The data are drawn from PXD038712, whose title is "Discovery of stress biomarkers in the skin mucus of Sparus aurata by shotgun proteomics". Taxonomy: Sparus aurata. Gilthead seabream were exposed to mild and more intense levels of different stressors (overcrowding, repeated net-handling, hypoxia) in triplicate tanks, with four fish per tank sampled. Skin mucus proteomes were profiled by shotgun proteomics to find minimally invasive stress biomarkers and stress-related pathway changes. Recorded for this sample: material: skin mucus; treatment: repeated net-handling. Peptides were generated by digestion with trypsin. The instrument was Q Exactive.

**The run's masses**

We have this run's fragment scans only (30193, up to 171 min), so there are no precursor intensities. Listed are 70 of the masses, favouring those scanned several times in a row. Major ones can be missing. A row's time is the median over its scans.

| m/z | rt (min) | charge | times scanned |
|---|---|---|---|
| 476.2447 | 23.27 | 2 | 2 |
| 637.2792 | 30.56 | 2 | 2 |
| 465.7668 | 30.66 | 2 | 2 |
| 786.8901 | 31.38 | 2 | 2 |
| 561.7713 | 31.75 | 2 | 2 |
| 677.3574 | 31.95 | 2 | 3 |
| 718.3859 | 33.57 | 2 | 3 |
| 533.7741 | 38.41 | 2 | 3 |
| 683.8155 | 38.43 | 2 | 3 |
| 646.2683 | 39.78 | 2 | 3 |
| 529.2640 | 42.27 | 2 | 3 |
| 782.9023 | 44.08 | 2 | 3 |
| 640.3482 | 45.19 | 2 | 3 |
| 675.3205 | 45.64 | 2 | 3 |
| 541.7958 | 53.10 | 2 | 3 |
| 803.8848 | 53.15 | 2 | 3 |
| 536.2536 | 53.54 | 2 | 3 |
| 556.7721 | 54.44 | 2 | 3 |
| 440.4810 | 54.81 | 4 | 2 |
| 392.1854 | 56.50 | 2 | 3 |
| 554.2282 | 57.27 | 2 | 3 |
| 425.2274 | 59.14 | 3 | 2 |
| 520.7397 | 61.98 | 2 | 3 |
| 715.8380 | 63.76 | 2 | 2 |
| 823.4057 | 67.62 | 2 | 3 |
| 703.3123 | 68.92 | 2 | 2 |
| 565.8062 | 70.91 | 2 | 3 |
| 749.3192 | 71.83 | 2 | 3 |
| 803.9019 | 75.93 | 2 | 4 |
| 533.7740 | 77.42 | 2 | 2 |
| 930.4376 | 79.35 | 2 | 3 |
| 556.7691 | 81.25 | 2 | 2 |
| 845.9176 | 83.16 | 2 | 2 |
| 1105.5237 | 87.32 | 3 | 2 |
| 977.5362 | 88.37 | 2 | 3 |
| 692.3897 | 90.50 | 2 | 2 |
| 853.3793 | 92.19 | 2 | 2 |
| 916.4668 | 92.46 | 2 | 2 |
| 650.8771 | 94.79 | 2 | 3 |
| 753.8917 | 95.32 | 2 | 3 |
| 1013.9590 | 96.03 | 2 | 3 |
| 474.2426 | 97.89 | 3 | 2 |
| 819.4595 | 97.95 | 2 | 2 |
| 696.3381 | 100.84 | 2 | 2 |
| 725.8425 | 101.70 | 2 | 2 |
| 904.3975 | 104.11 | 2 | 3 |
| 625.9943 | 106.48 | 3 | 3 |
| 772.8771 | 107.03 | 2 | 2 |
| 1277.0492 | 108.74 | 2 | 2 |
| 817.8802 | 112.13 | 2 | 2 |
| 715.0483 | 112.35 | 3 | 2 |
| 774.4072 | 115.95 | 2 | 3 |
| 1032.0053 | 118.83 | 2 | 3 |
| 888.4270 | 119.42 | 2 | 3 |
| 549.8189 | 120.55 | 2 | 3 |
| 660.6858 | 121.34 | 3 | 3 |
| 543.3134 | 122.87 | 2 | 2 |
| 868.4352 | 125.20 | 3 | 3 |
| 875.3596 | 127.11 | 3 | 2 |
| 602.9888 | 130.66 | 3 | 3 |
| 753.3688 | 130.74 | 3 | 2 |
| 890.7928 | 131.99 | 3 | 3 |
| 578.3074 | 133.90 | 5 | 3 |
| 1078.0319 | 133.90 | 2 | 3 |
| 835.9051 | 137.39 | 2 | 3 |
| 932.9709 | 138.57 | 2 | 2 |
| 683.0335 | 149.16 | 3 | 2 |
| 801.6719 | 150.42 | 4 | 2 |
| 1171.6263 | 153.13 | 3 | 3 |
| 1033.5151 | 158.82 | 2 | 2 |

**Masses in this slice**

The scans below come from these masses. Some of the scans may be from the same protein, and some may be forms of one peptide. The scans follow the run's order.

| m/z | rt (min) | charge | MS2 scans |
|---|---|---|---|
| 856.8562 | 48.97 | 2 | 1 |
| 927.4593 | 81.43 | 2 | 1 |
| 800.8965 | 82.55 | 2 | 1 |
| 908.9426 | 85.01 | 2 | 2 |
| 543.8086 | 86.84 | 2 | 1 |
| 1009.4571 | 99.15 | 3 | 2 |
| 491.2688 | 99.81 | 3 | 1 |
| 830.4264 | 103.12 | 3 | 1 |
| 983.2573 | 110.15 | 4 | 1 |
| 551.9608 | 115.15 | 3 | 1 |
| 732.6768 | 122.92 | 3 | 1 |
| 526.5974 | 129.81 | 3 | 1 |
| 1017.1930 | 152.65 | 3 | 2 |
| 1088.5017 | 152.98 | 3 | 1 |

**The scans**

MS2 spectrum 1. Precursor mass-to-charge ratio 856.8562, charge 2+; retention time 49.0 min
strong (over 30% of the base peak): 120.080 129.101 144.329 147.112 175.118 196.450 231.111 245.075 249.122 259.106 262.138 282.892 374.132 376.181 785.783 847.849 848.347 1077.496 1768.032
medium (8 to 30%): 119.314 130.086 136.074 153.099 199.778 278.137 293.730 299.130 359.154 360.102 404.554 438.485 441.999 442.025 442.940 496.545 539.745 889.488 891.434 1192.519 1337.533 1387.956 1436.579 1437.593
First choice: EFDEDADDRMINDK [99%]
Source protein: Septin 9b (SEPTIN9, A0A671V9H4)
Peak labels:
120.080 → Imm-F
129.101 → y1-H2O
130.086 → y1-NH3
147.112 → y1
245.075 → internal DE
249.122 → a2
259.106 → b2-H2O
262.138 → y2
359.154 → y3-NH3
360.102 → internal DED
374.132 → b3-H2O
376.181 → y3
847.849 → prec-H2O 2+
848.347 → prec-NH3 2+
891.434 → y7
1077.496 → y9
1192.519 → y10
1337.533 → b11
1436.579 → y12
1437.593 → y12 iso1

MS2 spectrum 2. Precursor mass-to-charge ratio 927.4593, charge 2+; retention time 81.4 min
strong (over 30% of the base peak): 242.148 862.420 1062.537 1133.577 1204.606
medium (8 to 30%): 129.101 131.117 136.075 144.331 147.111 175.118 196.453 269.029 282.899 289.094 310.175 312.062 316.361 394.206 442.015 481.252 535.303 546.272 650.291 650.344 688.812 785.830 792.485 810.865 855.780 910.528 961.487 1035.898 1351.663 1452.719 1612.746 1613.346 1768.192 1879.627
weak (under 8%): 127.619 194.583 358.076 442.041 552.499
First choice: unidentified

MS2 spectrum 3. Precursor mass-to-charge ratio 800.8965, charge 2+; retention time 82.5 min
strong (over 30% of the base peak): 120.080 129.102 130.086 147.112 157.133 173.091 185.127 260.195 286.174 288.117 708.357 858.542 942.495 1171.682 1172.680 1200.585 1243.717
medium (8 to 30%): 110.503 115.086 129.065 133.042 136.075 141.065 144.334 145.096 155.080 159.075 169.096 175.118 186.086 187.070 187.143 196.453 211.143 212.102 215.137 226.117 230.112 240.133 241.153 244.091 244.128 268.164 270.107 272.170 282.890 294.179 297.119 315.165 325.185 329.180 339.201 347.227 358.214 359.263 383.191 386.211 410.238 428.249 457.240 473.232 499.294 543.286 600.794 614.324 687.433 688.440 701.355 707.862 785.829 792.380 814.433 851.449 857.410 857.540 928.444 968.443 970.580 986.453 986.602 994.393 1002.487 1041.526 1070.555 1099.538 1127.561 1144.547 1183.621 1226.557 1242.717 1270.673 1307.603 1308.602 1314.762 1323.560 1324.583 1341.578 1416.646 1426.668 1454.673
First choice: ADTLTLEERDYFK [99%]
Source protein: Septin 9b (SEPTIN9, A0A671V9H4)
Peak labels:
120.080 → Imm-F
129.102 → y1-H2O
130.086 → y1-NH3
136.075 → Imm-Y
147.112 → y1
159.075 → a2
187.070 → b2
270.107 → b3-H2O
288.117 → b3
294.179 → y2
383.191 → b4-H2O
457.240 → y3
600.794 → y9 2+
707.862 → y11 2+
792.380 → prec-NH3 2+
857.410 → y6
968.443 → y7-H2O
986.453 → y7
1099.538 → y8
1144.547 → b10
1200.585 → y9
1307.603 → b11
1308.602 → b11 iso1
1426.668 → a12
1454.673 → b12
Probable second peptide in the scan: LATAAGQQGLTQVVLK (2+), giving b2 185.127, y2 260.195, b3 286.174, y3 359.263, b5 428.249, y6 687.433, y8 857.540

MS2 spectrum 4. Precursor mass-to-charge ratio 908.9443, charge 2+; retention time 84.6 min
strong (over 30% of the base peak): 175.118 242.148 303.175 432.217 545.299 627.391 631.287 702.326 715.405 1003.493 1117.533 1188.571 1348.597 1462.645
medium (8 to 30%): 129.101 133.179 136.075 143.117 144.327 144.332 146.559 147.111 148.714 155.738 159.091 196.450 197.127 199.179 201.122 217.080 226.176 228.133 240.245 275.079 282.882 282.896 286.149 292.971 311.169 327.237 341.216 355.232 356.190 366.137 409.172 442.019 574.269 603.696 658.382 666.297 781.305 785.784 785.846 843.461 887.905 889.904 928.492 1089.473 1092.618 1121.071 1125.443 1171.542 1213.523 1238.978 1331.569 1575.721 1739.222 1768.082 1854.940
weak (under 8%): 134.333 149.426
First choice: GALINC(cam)ANC(cam)QGLLEQR [99%]
Source protein: Zgc:85932 (zgc:85932, A0A671WES0)
Peak labels:
175.118 → y1
228.133 → internal IN
242.148 → b3
275.079 → internal NC(cam)
286.149 → y2-NH3
303.175 → y2
327.237 → a4
341.216 → internal LIN
355.232 → b4
432.217 → y3
545.299 → y4
658.382 → y5
666.297 → y11-NH3 2+
715.405 → y6
843.461 → y7
1003.493 → y8
1117.533 → y9
1171.542 → y10-NH3
1188.571 → y10
1331.569 → y11-NH3
1348.597 → y11
1462.645 → y12
1575.721 → y13

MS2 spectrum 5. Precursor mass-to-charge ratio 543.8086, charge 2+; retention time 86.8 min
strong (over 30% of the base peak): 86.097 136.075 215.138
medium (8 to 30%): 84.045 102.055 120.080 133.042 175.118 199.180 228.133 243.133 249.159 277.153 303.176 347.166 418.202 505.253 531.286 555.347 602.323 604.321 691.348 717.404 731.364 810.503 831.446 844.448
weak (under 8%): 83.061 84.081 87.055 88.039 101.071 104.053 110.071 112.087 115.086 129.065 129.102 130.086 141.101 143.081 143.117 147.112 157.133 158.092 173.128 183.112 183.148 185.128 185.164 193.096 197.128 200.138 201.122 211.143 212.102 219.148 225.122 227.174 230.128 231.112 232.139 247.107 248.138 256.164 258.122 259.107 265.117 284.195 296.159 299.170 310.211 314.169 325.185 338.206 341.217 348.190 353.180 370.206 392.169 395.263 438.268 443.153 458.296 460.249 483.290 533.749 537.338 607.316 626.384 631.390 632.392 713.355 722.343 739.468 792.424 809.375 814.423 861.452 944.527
First choice: AALNLVLC(cam)GR [99%]
Source protein: AIG1-type G domain-containing protein (LOC115581333, A0A671UDH9)
Peak labels:
86.097 → Imm-L/I
87.055 → Imm-N
112.087 → Imm-R-NH3
115.086 → a2
133.042 → Imm-C(cam)
143.081 → b2
158.092 → y1-NH3
175.118 → y1
232.139 → y2
256.164 → b3
299.170 → internal ALN
341.217 → internal LNL
353.180 → b4-NH3
370.206 → b4
392.169 → y3
483.290 → b5
505.253 → y4
604.321 → y5
717.404 → y6
814.423 → y7-NH3
831.446 → y7
944.527 → y8
Probable second peptide in the scan: YLAIAPPTIK (2+), giving y1 147.112, b2 277.153, b3 348.190, y4 458.296, y5 555.347, y6 626.384, y7 739.468, y8 810.503

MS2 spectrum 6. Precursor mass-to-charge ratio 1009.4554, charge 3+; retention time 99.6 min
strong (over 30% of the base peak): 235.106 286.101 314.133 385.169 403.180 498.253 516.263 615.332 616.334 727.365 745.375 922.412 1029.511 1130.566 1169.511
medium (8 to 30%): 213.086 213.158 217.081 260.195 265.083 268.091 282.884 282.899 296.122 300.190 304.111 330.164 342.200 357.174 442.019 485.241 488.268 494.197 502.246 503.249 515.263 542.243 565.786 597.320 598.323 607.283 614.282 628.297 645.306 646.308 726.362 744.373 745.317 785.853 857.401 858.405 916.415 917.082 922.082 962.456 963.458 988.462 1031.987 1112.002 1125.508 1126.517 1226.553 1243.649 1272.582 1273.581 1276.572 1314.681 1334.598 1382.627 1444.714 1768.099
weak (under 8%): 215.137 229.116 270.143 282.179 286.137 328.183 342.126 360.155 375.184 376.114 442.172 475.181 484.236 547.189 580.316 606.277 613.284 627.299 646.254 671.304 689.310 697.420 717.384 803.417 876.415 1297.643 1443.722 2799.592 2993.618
First choice: DFPDTLDC(cam)SSSQETEAITPEEREELK [99%]
Source protein: Glutamate--cysteine ligase regulatory subunit (gclm, A0A671VHV3)
Peak labels:
235.106 → a2
260.195 → y2
296.122 → internal PDT-H2O
314.133 → internal PDT
330.164 → internal DTL
360.155 → b3
475.181 → b4
515.263 → y8 2+
542.243 → internal PDTLD
565.786 → y9 2+
671.304 → b6-H2O
689.310 → b6
803.417 → y6
922.082 → y24 3+
922.412 → y24 3+ iso1
988.462 → y17 2+
1029.511 → y8
1031.987 → y18 2+
1112.002 → y19 2+
1130.566 → y9
1169.511 → y20 2+
1243.649 → y10
1276.572 → y22 2+
1297.643 → y11-NH3
1314.681 → y11
1382.627 → y24 2+
1443.722 → y12
1444.714 → y12 iso1

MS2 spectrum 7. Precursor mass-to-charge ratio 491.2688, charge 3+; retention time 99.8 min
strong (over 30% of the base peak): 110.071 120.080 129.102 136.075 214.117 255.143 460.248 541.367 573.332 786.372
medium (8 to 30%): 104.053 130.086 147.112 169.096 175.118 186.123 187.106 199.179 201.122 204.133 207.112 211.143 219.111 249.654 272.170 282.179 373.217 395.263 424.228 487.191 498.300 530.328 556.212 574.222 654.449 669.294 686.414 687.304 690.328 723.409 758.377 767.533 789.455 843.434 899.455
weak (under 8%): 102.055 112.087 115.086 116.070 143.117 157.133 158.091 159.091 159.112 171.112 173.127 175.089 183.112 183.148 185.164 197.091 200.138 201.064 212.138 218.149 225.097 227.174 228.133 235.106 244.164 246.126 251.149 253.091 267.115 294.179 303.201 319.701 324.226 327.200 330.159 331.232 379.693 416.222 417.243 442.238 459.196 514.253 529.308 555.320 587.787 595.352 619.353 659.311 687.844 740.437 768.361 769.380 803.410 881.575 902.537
First choice: SFDHSLVLISTPR [99%]
Source protein: AIG1-type G domain-containing protein (LOC115581333, A0A671UDH9)
Peak labels:
110.071 → Imm-H
112.087 → Imm-R-NH3
120.080 → Imm-F
158.091 → y1-NH3
173.127 → internal SL-CO
175.118 → y1
183.112 → internal SL-H2O
199.179 → internal LI-CO
201.122 → internal SL
207.112 → a2
225.097 → internal HS
227.174 → internal LI
235.106 → b2
253.091 → internal DH
255.143 → y2-NH3
272.170 → y2
373.217 → y3
442.238 → y4-H2O
459.196 → a4
460.248 → y4
487.191 → b4
555.320 → y5-H2O
556.212 → b5-H2O
573.332 → y5
574.222 → b5
659.311 → a6
669.294 → b6-H2O
686.414 → y6
687.304 → b6
758.377 → a7
768.361 → b7-H2O
786.372 → b7
899.455 → b8

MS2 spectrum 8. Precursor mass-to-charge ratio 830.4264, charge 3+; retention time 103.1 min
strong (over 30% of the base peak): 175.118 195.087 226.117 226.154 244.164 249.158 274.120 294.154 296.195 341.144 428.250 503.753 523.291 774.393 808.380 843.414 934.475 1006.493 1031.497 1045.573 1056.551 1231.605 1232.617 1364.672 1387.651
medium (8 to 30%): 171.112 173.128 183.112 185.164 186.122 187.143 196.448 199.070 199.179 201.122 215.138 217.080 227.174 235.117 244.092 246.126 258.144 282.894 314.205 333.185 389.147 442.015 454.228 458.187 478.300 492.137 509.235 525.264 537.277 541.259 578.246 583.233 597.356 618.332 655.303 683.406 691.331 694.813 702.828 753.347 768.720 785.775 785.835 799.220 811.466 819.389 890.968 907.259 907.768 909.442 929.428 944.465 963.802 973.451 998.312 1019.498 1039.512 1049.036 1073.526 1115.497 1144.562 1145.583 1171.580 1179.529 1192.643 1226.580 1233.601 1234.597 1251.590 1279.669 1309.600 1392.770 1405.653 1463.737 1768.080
First choice: PAPQDISSATELSFPHQAALPSPK [90%]
Source protein: Zgc:85932 (zgc:85932, A0A671WES0)
Peak labels:
226.154 → y2-H2O
244.164 → y2
428.250 → y4
509.235 → b5
523.291 → y10 2+
683.406 → y7
691.331 → b7-H2O
774.393 → y22 3+
811.466 → y8
890.968 → y17 2+
934.475 → y18 2+
1031.497 → b20 2+
1039.512 → y20-H2O 2+
1045.573 → y10
1192.643 → y11
1279.669 → y12
1392.770 → y13

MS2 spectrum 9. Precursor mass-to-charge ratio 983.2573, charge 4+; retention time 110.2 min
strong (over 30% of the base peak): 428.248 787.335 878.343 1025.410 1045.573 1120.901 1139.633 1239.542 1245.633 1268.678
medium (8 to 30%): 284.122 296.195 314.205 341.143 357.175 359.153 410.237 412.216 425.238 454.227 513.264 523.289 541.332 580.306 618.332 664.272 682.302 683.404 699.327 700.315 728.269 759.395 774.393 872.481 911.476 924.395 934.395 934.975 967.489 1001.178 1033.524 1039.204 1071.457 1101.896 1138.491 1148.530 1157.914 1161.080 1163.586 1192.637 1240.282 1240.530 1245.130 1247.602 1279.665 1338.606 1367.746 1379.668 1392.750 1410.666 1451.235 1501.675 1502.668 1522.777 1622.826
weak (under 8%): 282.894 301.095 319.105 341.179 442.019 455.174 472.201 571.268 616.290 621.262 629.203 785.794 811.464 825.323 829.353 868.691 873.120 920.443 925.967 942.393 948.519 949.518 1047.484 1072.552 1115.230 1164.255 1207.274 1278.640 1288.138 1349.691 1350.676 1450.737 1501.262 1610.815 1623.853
Compared with scan 8, the neutral mass is about 1440.74 Da heavier. The peaks in common include that scan's y7, y8, y10, y10 2+, y11, y12, y13 and y22 3+.
First choice: VLTEQGSTITPADKPAPQDISSATELSFPHQAALPSPK [90%]
Source protein: Zgc:85932 (zgc:85932, A0A671WES0)
Peak labels:
284.122 → internal PAD
296.195 → b3-H2O
314.205 → b3
341.143 → internal PQD
341.179 → internal DKP
357.175 → internal QDI
359.153 → internal TEQ
410.237 → y4-H2O
412.216 → internal PADK
425.238 → b4-H2O
428.248 → y4
454.227 → internal PQDI
523.289 → y10 2+
541.332 → y5
580.306 → internal PADKPA
618.332 → internal PHQAAL
683.404 → y7
774.393 → y22 3+
811.464 → y8
873.120 → y25 3+
925.967 → y18-NH3 2+
948.519 → y9
949.518 → y9 iso1
967.489 → y28 3+
1001.178 → y29 3+
1045.573 → y10
1072.552 → y31 3+
1161.080 → y22 2+
1192.637 → y11
1245.130 → y24 2+
1245.633 → y24 2+ iso1
1279.665 → y12
1392.750 → y13
1450.737 → y28 2+
1501.262 → y29 2+
1622.826 → y15
Probable second peptide in the scan: GC(cam)TM(ox)YVTLFPC(cam)NEC(cam)AK (2+), giving b3 319.105, y5 621.262, b5 629.203, b6 728.269, y7 878.343, y8 1025.410, y9 1138.491, y10 1239.542, y11 1338.606, y12 1501.675

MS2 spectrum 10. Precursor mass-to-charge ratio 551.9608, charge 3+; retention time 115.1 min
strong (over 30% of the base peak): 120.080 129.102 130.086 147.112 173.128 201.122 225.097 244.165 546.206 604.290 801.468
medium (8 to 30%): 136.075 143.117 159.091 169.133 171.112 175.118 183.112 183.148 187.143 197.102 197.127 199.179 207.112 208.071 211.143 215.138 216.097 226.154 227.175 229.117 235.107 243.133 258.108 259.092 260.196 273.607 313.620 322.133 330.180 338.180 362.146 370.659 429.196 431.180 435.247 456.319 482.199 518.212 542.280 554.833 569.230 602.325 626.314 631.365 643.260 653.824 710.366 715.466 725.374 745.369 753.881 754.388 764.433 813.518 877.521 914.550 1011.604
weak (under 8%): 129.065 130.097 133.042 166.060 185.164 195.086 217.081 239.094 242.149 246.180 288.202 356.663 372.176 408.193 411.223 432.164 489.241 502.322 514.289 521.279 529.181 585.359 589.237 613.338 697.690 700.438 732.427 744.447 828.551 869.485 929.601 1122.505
First choice: DC(cam)RNPPLGLEEILK [99%]
Source protein: Hsp70-binding protein 1 (HSPBP1, A0A671VRU3)
Peak labels:
129.102 → y1-H2O
130.086 → y1-NH3
133.042 → Imm-C(cam)
147.112 → y1
187.143 → y3 2+
208.071 → b3-NH3 2+
260.196 → y2
273.607 → b4 2+
313.620 → b5-NH3 2+
322.133 → b5 2+
362.146 → b6-NH3 2+
370.659 → b6 2+
372.176 → internal LEE
429.196 → internal GLEE
431.180 → internal C(cam)RN
432.164 → b3
502.322 → y4
518.212 → a4
529.181 → b4-NH3
546.206 → b4
554.833 → y10 2+
631.365 → y5
643.260 → b5
744.447 → y6
745.369 → b13-H2O 2+
801.468 → y7
914.550 → y8
1011.604 → y9

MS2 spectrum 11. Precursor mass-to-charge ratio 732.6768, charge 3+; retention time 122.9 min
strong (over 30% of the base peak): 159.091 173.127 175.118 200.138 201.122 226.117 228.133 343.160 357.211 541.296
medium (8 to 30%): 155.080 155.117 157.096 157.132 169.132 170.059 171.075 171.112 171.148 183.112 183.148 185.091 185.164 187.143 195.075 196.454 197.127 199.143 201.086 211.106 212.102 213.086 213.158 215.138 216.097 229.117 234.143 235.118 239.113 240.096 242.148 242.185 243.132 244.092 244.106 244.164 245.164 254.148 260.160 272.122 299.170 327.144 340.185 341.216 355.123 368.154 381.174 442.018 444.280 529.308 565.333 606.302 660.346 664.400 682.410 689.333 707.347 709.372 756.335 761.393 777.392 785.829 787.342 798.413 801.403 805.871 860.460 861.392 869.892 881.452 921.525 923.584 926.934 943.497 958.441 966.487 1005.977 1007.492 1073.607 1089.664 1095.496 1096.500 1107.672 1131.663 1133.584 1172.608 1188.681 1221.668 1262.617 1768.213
First choice: WGTIEVENTAHC(cam)EFAYLR [90%]
Source protein: Septin 9b (SEPTIN9, A0A671V9H4)
Peak labels:
159.091 → Imm-W
175.118 → y1
244.106 → b2
327.144 → b3-H2O
798.413 → y6
869.892 → y14 2+
958.441 → y7
1095.496 → y8
1096.500 → y8 iso1

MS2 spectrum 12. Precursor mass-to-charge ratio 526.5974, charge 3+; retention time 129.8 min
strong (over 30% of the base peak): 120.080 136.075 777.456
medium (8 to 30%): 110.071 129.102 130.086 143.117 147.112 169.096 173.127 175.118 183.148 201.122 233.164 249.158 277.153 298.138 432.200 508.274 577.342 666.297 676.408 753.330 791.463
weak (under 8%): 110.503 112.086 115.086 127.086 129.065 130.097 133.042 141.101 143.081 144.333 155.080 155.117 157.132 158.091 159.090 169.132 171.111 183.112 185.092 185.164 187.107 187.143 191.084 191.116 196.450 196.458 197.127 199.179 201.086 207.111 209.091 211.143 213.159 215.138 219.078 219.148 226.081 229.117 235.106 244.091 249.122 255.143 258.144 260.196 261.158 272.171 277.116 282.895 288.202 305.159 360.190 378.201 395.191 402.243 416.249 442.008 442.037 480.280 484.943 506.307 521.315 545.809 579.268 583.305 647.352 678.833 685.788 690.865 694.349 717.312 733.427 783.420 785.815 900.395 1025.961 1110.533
First choice: GIPAEPLFSSFC(cam)PR [99%]
Source protein: Beta-hexosaminidase (HEXB, A0A671W3X0)
Peak labels:
112.086 → Imm-R-NH3
120.080 → Imm-F
133.042 → Imm-C(cam)
143.117 → a2
158.091 → y1-NH3
171.111 → b2
175.118 → y1
255.143 → y2-NH3
272.171 → y2
298.138 → internal PAE
395.191 → internal PAEP
432.200 → y3
508.274 → internal PAEPL
579.268 → y4
666.297 → y5
753.330 → y6
900.395 → y7
1110.533 → y9

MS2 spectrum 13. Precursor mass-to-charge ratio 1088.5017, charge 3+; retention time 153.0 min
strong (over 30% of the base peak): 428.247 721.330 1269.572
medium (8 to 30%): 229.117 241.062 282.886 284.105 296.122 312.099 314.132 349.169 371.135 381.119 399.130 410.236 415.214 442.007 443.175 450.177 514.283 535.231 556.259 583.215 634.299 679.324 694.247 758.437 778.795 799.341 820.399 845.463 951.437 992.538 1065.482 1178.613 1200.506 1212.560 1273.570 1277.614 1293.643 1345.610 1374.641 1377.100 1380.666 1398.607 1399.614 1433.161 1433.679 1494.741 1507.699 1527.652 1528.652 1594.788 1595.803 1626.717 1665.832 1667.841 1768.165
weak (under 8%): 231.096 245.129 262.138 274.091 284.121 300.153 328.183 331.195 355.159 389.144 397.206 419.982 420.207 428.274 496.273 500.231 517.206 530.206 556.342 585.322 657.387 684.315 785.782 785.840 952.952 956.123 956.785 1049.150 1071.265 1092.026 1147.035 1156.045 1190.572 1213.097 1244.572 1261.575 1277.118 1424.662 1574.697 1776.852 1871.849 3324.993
First choice: C(pyrocam)PASPSEELQDC(cam)IQATLSDWFSTTKPPSK [75%] or anything else [25%]
Source protein: Glutamate--cysteine ligase regulatory subunit (gclm, A0A671VHV3), if the peptide is right
Peak labels:
241.062 → b2
284.105 → a3
296.122 → internal PSE-H2O
312.099 → b3
314.132 → internal PSE
331.195 → y3
371.135 → a4
381.119 → b4-H2O
389.144 → internal DC(cam)I
399.130 → b4
410.236 → y4-H2O
428.247 → y4
443.175 → internal PSEE
500.231 → internal EELQ
517.206 → internal LQDC(cam)
556.259 → internal PSEEL
556.342 → y5
583.215 → b6
657.387 → y6
684.315 → internal PSEELQ
694.247 → b7-H2O
758.437 → y7
845.463 → y8
992.538 → y9
1147.035 → y20-NH3 2+
1178.613 → y10
1293.643 → y11
1380.666 → y12
1424.662 → y25-NH3 2+
1433.161 → y25 2+
1594.788 → y14
1595.803 → y14 iso1
1665.832 → y15
1776.852 → y16-NH3

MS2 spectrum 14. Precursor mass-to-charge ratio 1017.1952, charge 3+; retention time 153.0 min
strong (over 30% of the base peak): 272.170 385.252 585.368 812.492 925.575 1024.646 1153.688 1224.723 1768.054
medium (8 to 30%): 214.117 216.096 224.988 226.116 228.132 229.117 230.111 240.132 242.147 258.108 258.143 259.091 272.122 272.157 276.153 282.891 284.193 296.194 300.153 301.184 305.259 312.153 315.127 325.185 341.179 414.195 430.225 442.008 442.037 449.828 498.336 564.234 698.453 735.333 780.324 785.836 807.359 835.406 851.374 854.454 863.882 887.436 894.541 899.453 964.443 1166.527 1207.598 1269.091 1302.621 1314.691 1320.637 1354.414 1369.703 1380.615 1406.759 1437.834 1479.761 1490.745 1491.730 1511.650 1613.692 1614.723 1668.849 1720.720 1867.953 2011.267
First choice: ALDMGLPHEAMVDMTGGVAEVLNISLLPR [90%]
Source protein: Zgc:85932 (zgc:85932, A0A671WES0)
Peak labels:
214.117 → internal GGV
216.096 → internal TGG
228.132 → internal LN
229.117 → internal LD
272.157 → a3
272.170 → y2
300.153 → b3
385.252 → y3
498.336 → y4
585.368 → y5
698.453 → y6
812.492 → y7
835.406 → b8
863.882 → b17 2+
925.575 → y8
964.443 → b9
1024.646 → y9
1153.688 → y10
1166.527 → b11
1224.723 → y11
1380.615 → b13
1437.834 → y14
1511.650 → b14

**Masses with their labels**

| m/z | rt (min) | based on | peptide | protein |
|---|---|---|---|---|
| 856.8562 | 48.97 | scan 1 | EFDEDADDRMINDK | SEPTIN9 |
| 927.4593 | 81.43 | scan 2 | unassigned | - |
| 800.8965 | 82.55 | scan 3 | ADTLTLEERDYFK | SEPTIN9 |
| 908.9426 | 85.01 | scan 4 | GALINC(cam)ANC(cam)QGLLEQR | Zgc:85932 (A0A671WES0) |
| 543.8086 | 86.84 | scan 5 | AALNLVLC(cam)GR | AIG1-type G domain-containing protein (A0A671UDH9) |
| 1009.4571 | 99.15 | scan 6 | DFPDTLDC(cam)SSSQETEAITPEEREELK | gclm |
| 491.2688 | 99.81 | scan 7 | SFDHSLVLISTPR | AIG1-type G domain-containing protein (A0A671UDH9) |
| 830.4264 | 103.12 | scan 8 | PAPQDISSATELSFPHQAALPSPK | Zgc:85932 (A0A671WES0) |
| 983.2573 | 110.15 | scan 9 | VLTEQGSTITPADKPAPQDISSATELSFPHQAALPSPK | Zgc:85932 (A0A671WES0) |
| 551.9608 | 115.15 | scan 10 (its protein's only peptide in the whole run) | DC(cam)RNPPLGLEEILK | HSPBP1 (rests on one peptide) |
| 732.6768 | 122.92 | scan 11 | WGTIEVENTAHC(cam)EFAYLR | SEPTIN9 |
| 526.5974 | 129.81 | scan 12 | GIPAEPLFSSFC(cam)PR | HEXB |
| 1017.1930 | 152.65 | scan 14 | ALDMGLPHEAMVDMTGGVAEVLNISLLPR | Zgc:85932 (A0A671WES0) |
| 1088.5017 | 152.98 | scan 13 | C(pyrocam)PASPSEELQDC(cam)IQATLSDWFSTTKPPSK (uncertain) | gclm, if the peptide is right |

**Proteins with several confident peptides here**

- Scans 1, 3 and 11: 3 peptides of Septin 9b (SEPTIN9, A0A671V9H4). These scans cover residues 448-460, 479-492 and 522-539 of its 615 residues.
- Scans 4, 8, 9 and 14: 4 peptides of Zgc:85932 (zgc:85932, A0A671WES0). These scans cover residues 198-226, 239-254 and 491-528 of its 698 residues.
- Scans 5 and 7: 2 peptides of AIG1-type G domain-containing protein (LOC115581333, A0A671UDH9). These scans cover residues 114-126 and 404-413 of its 1178 residues.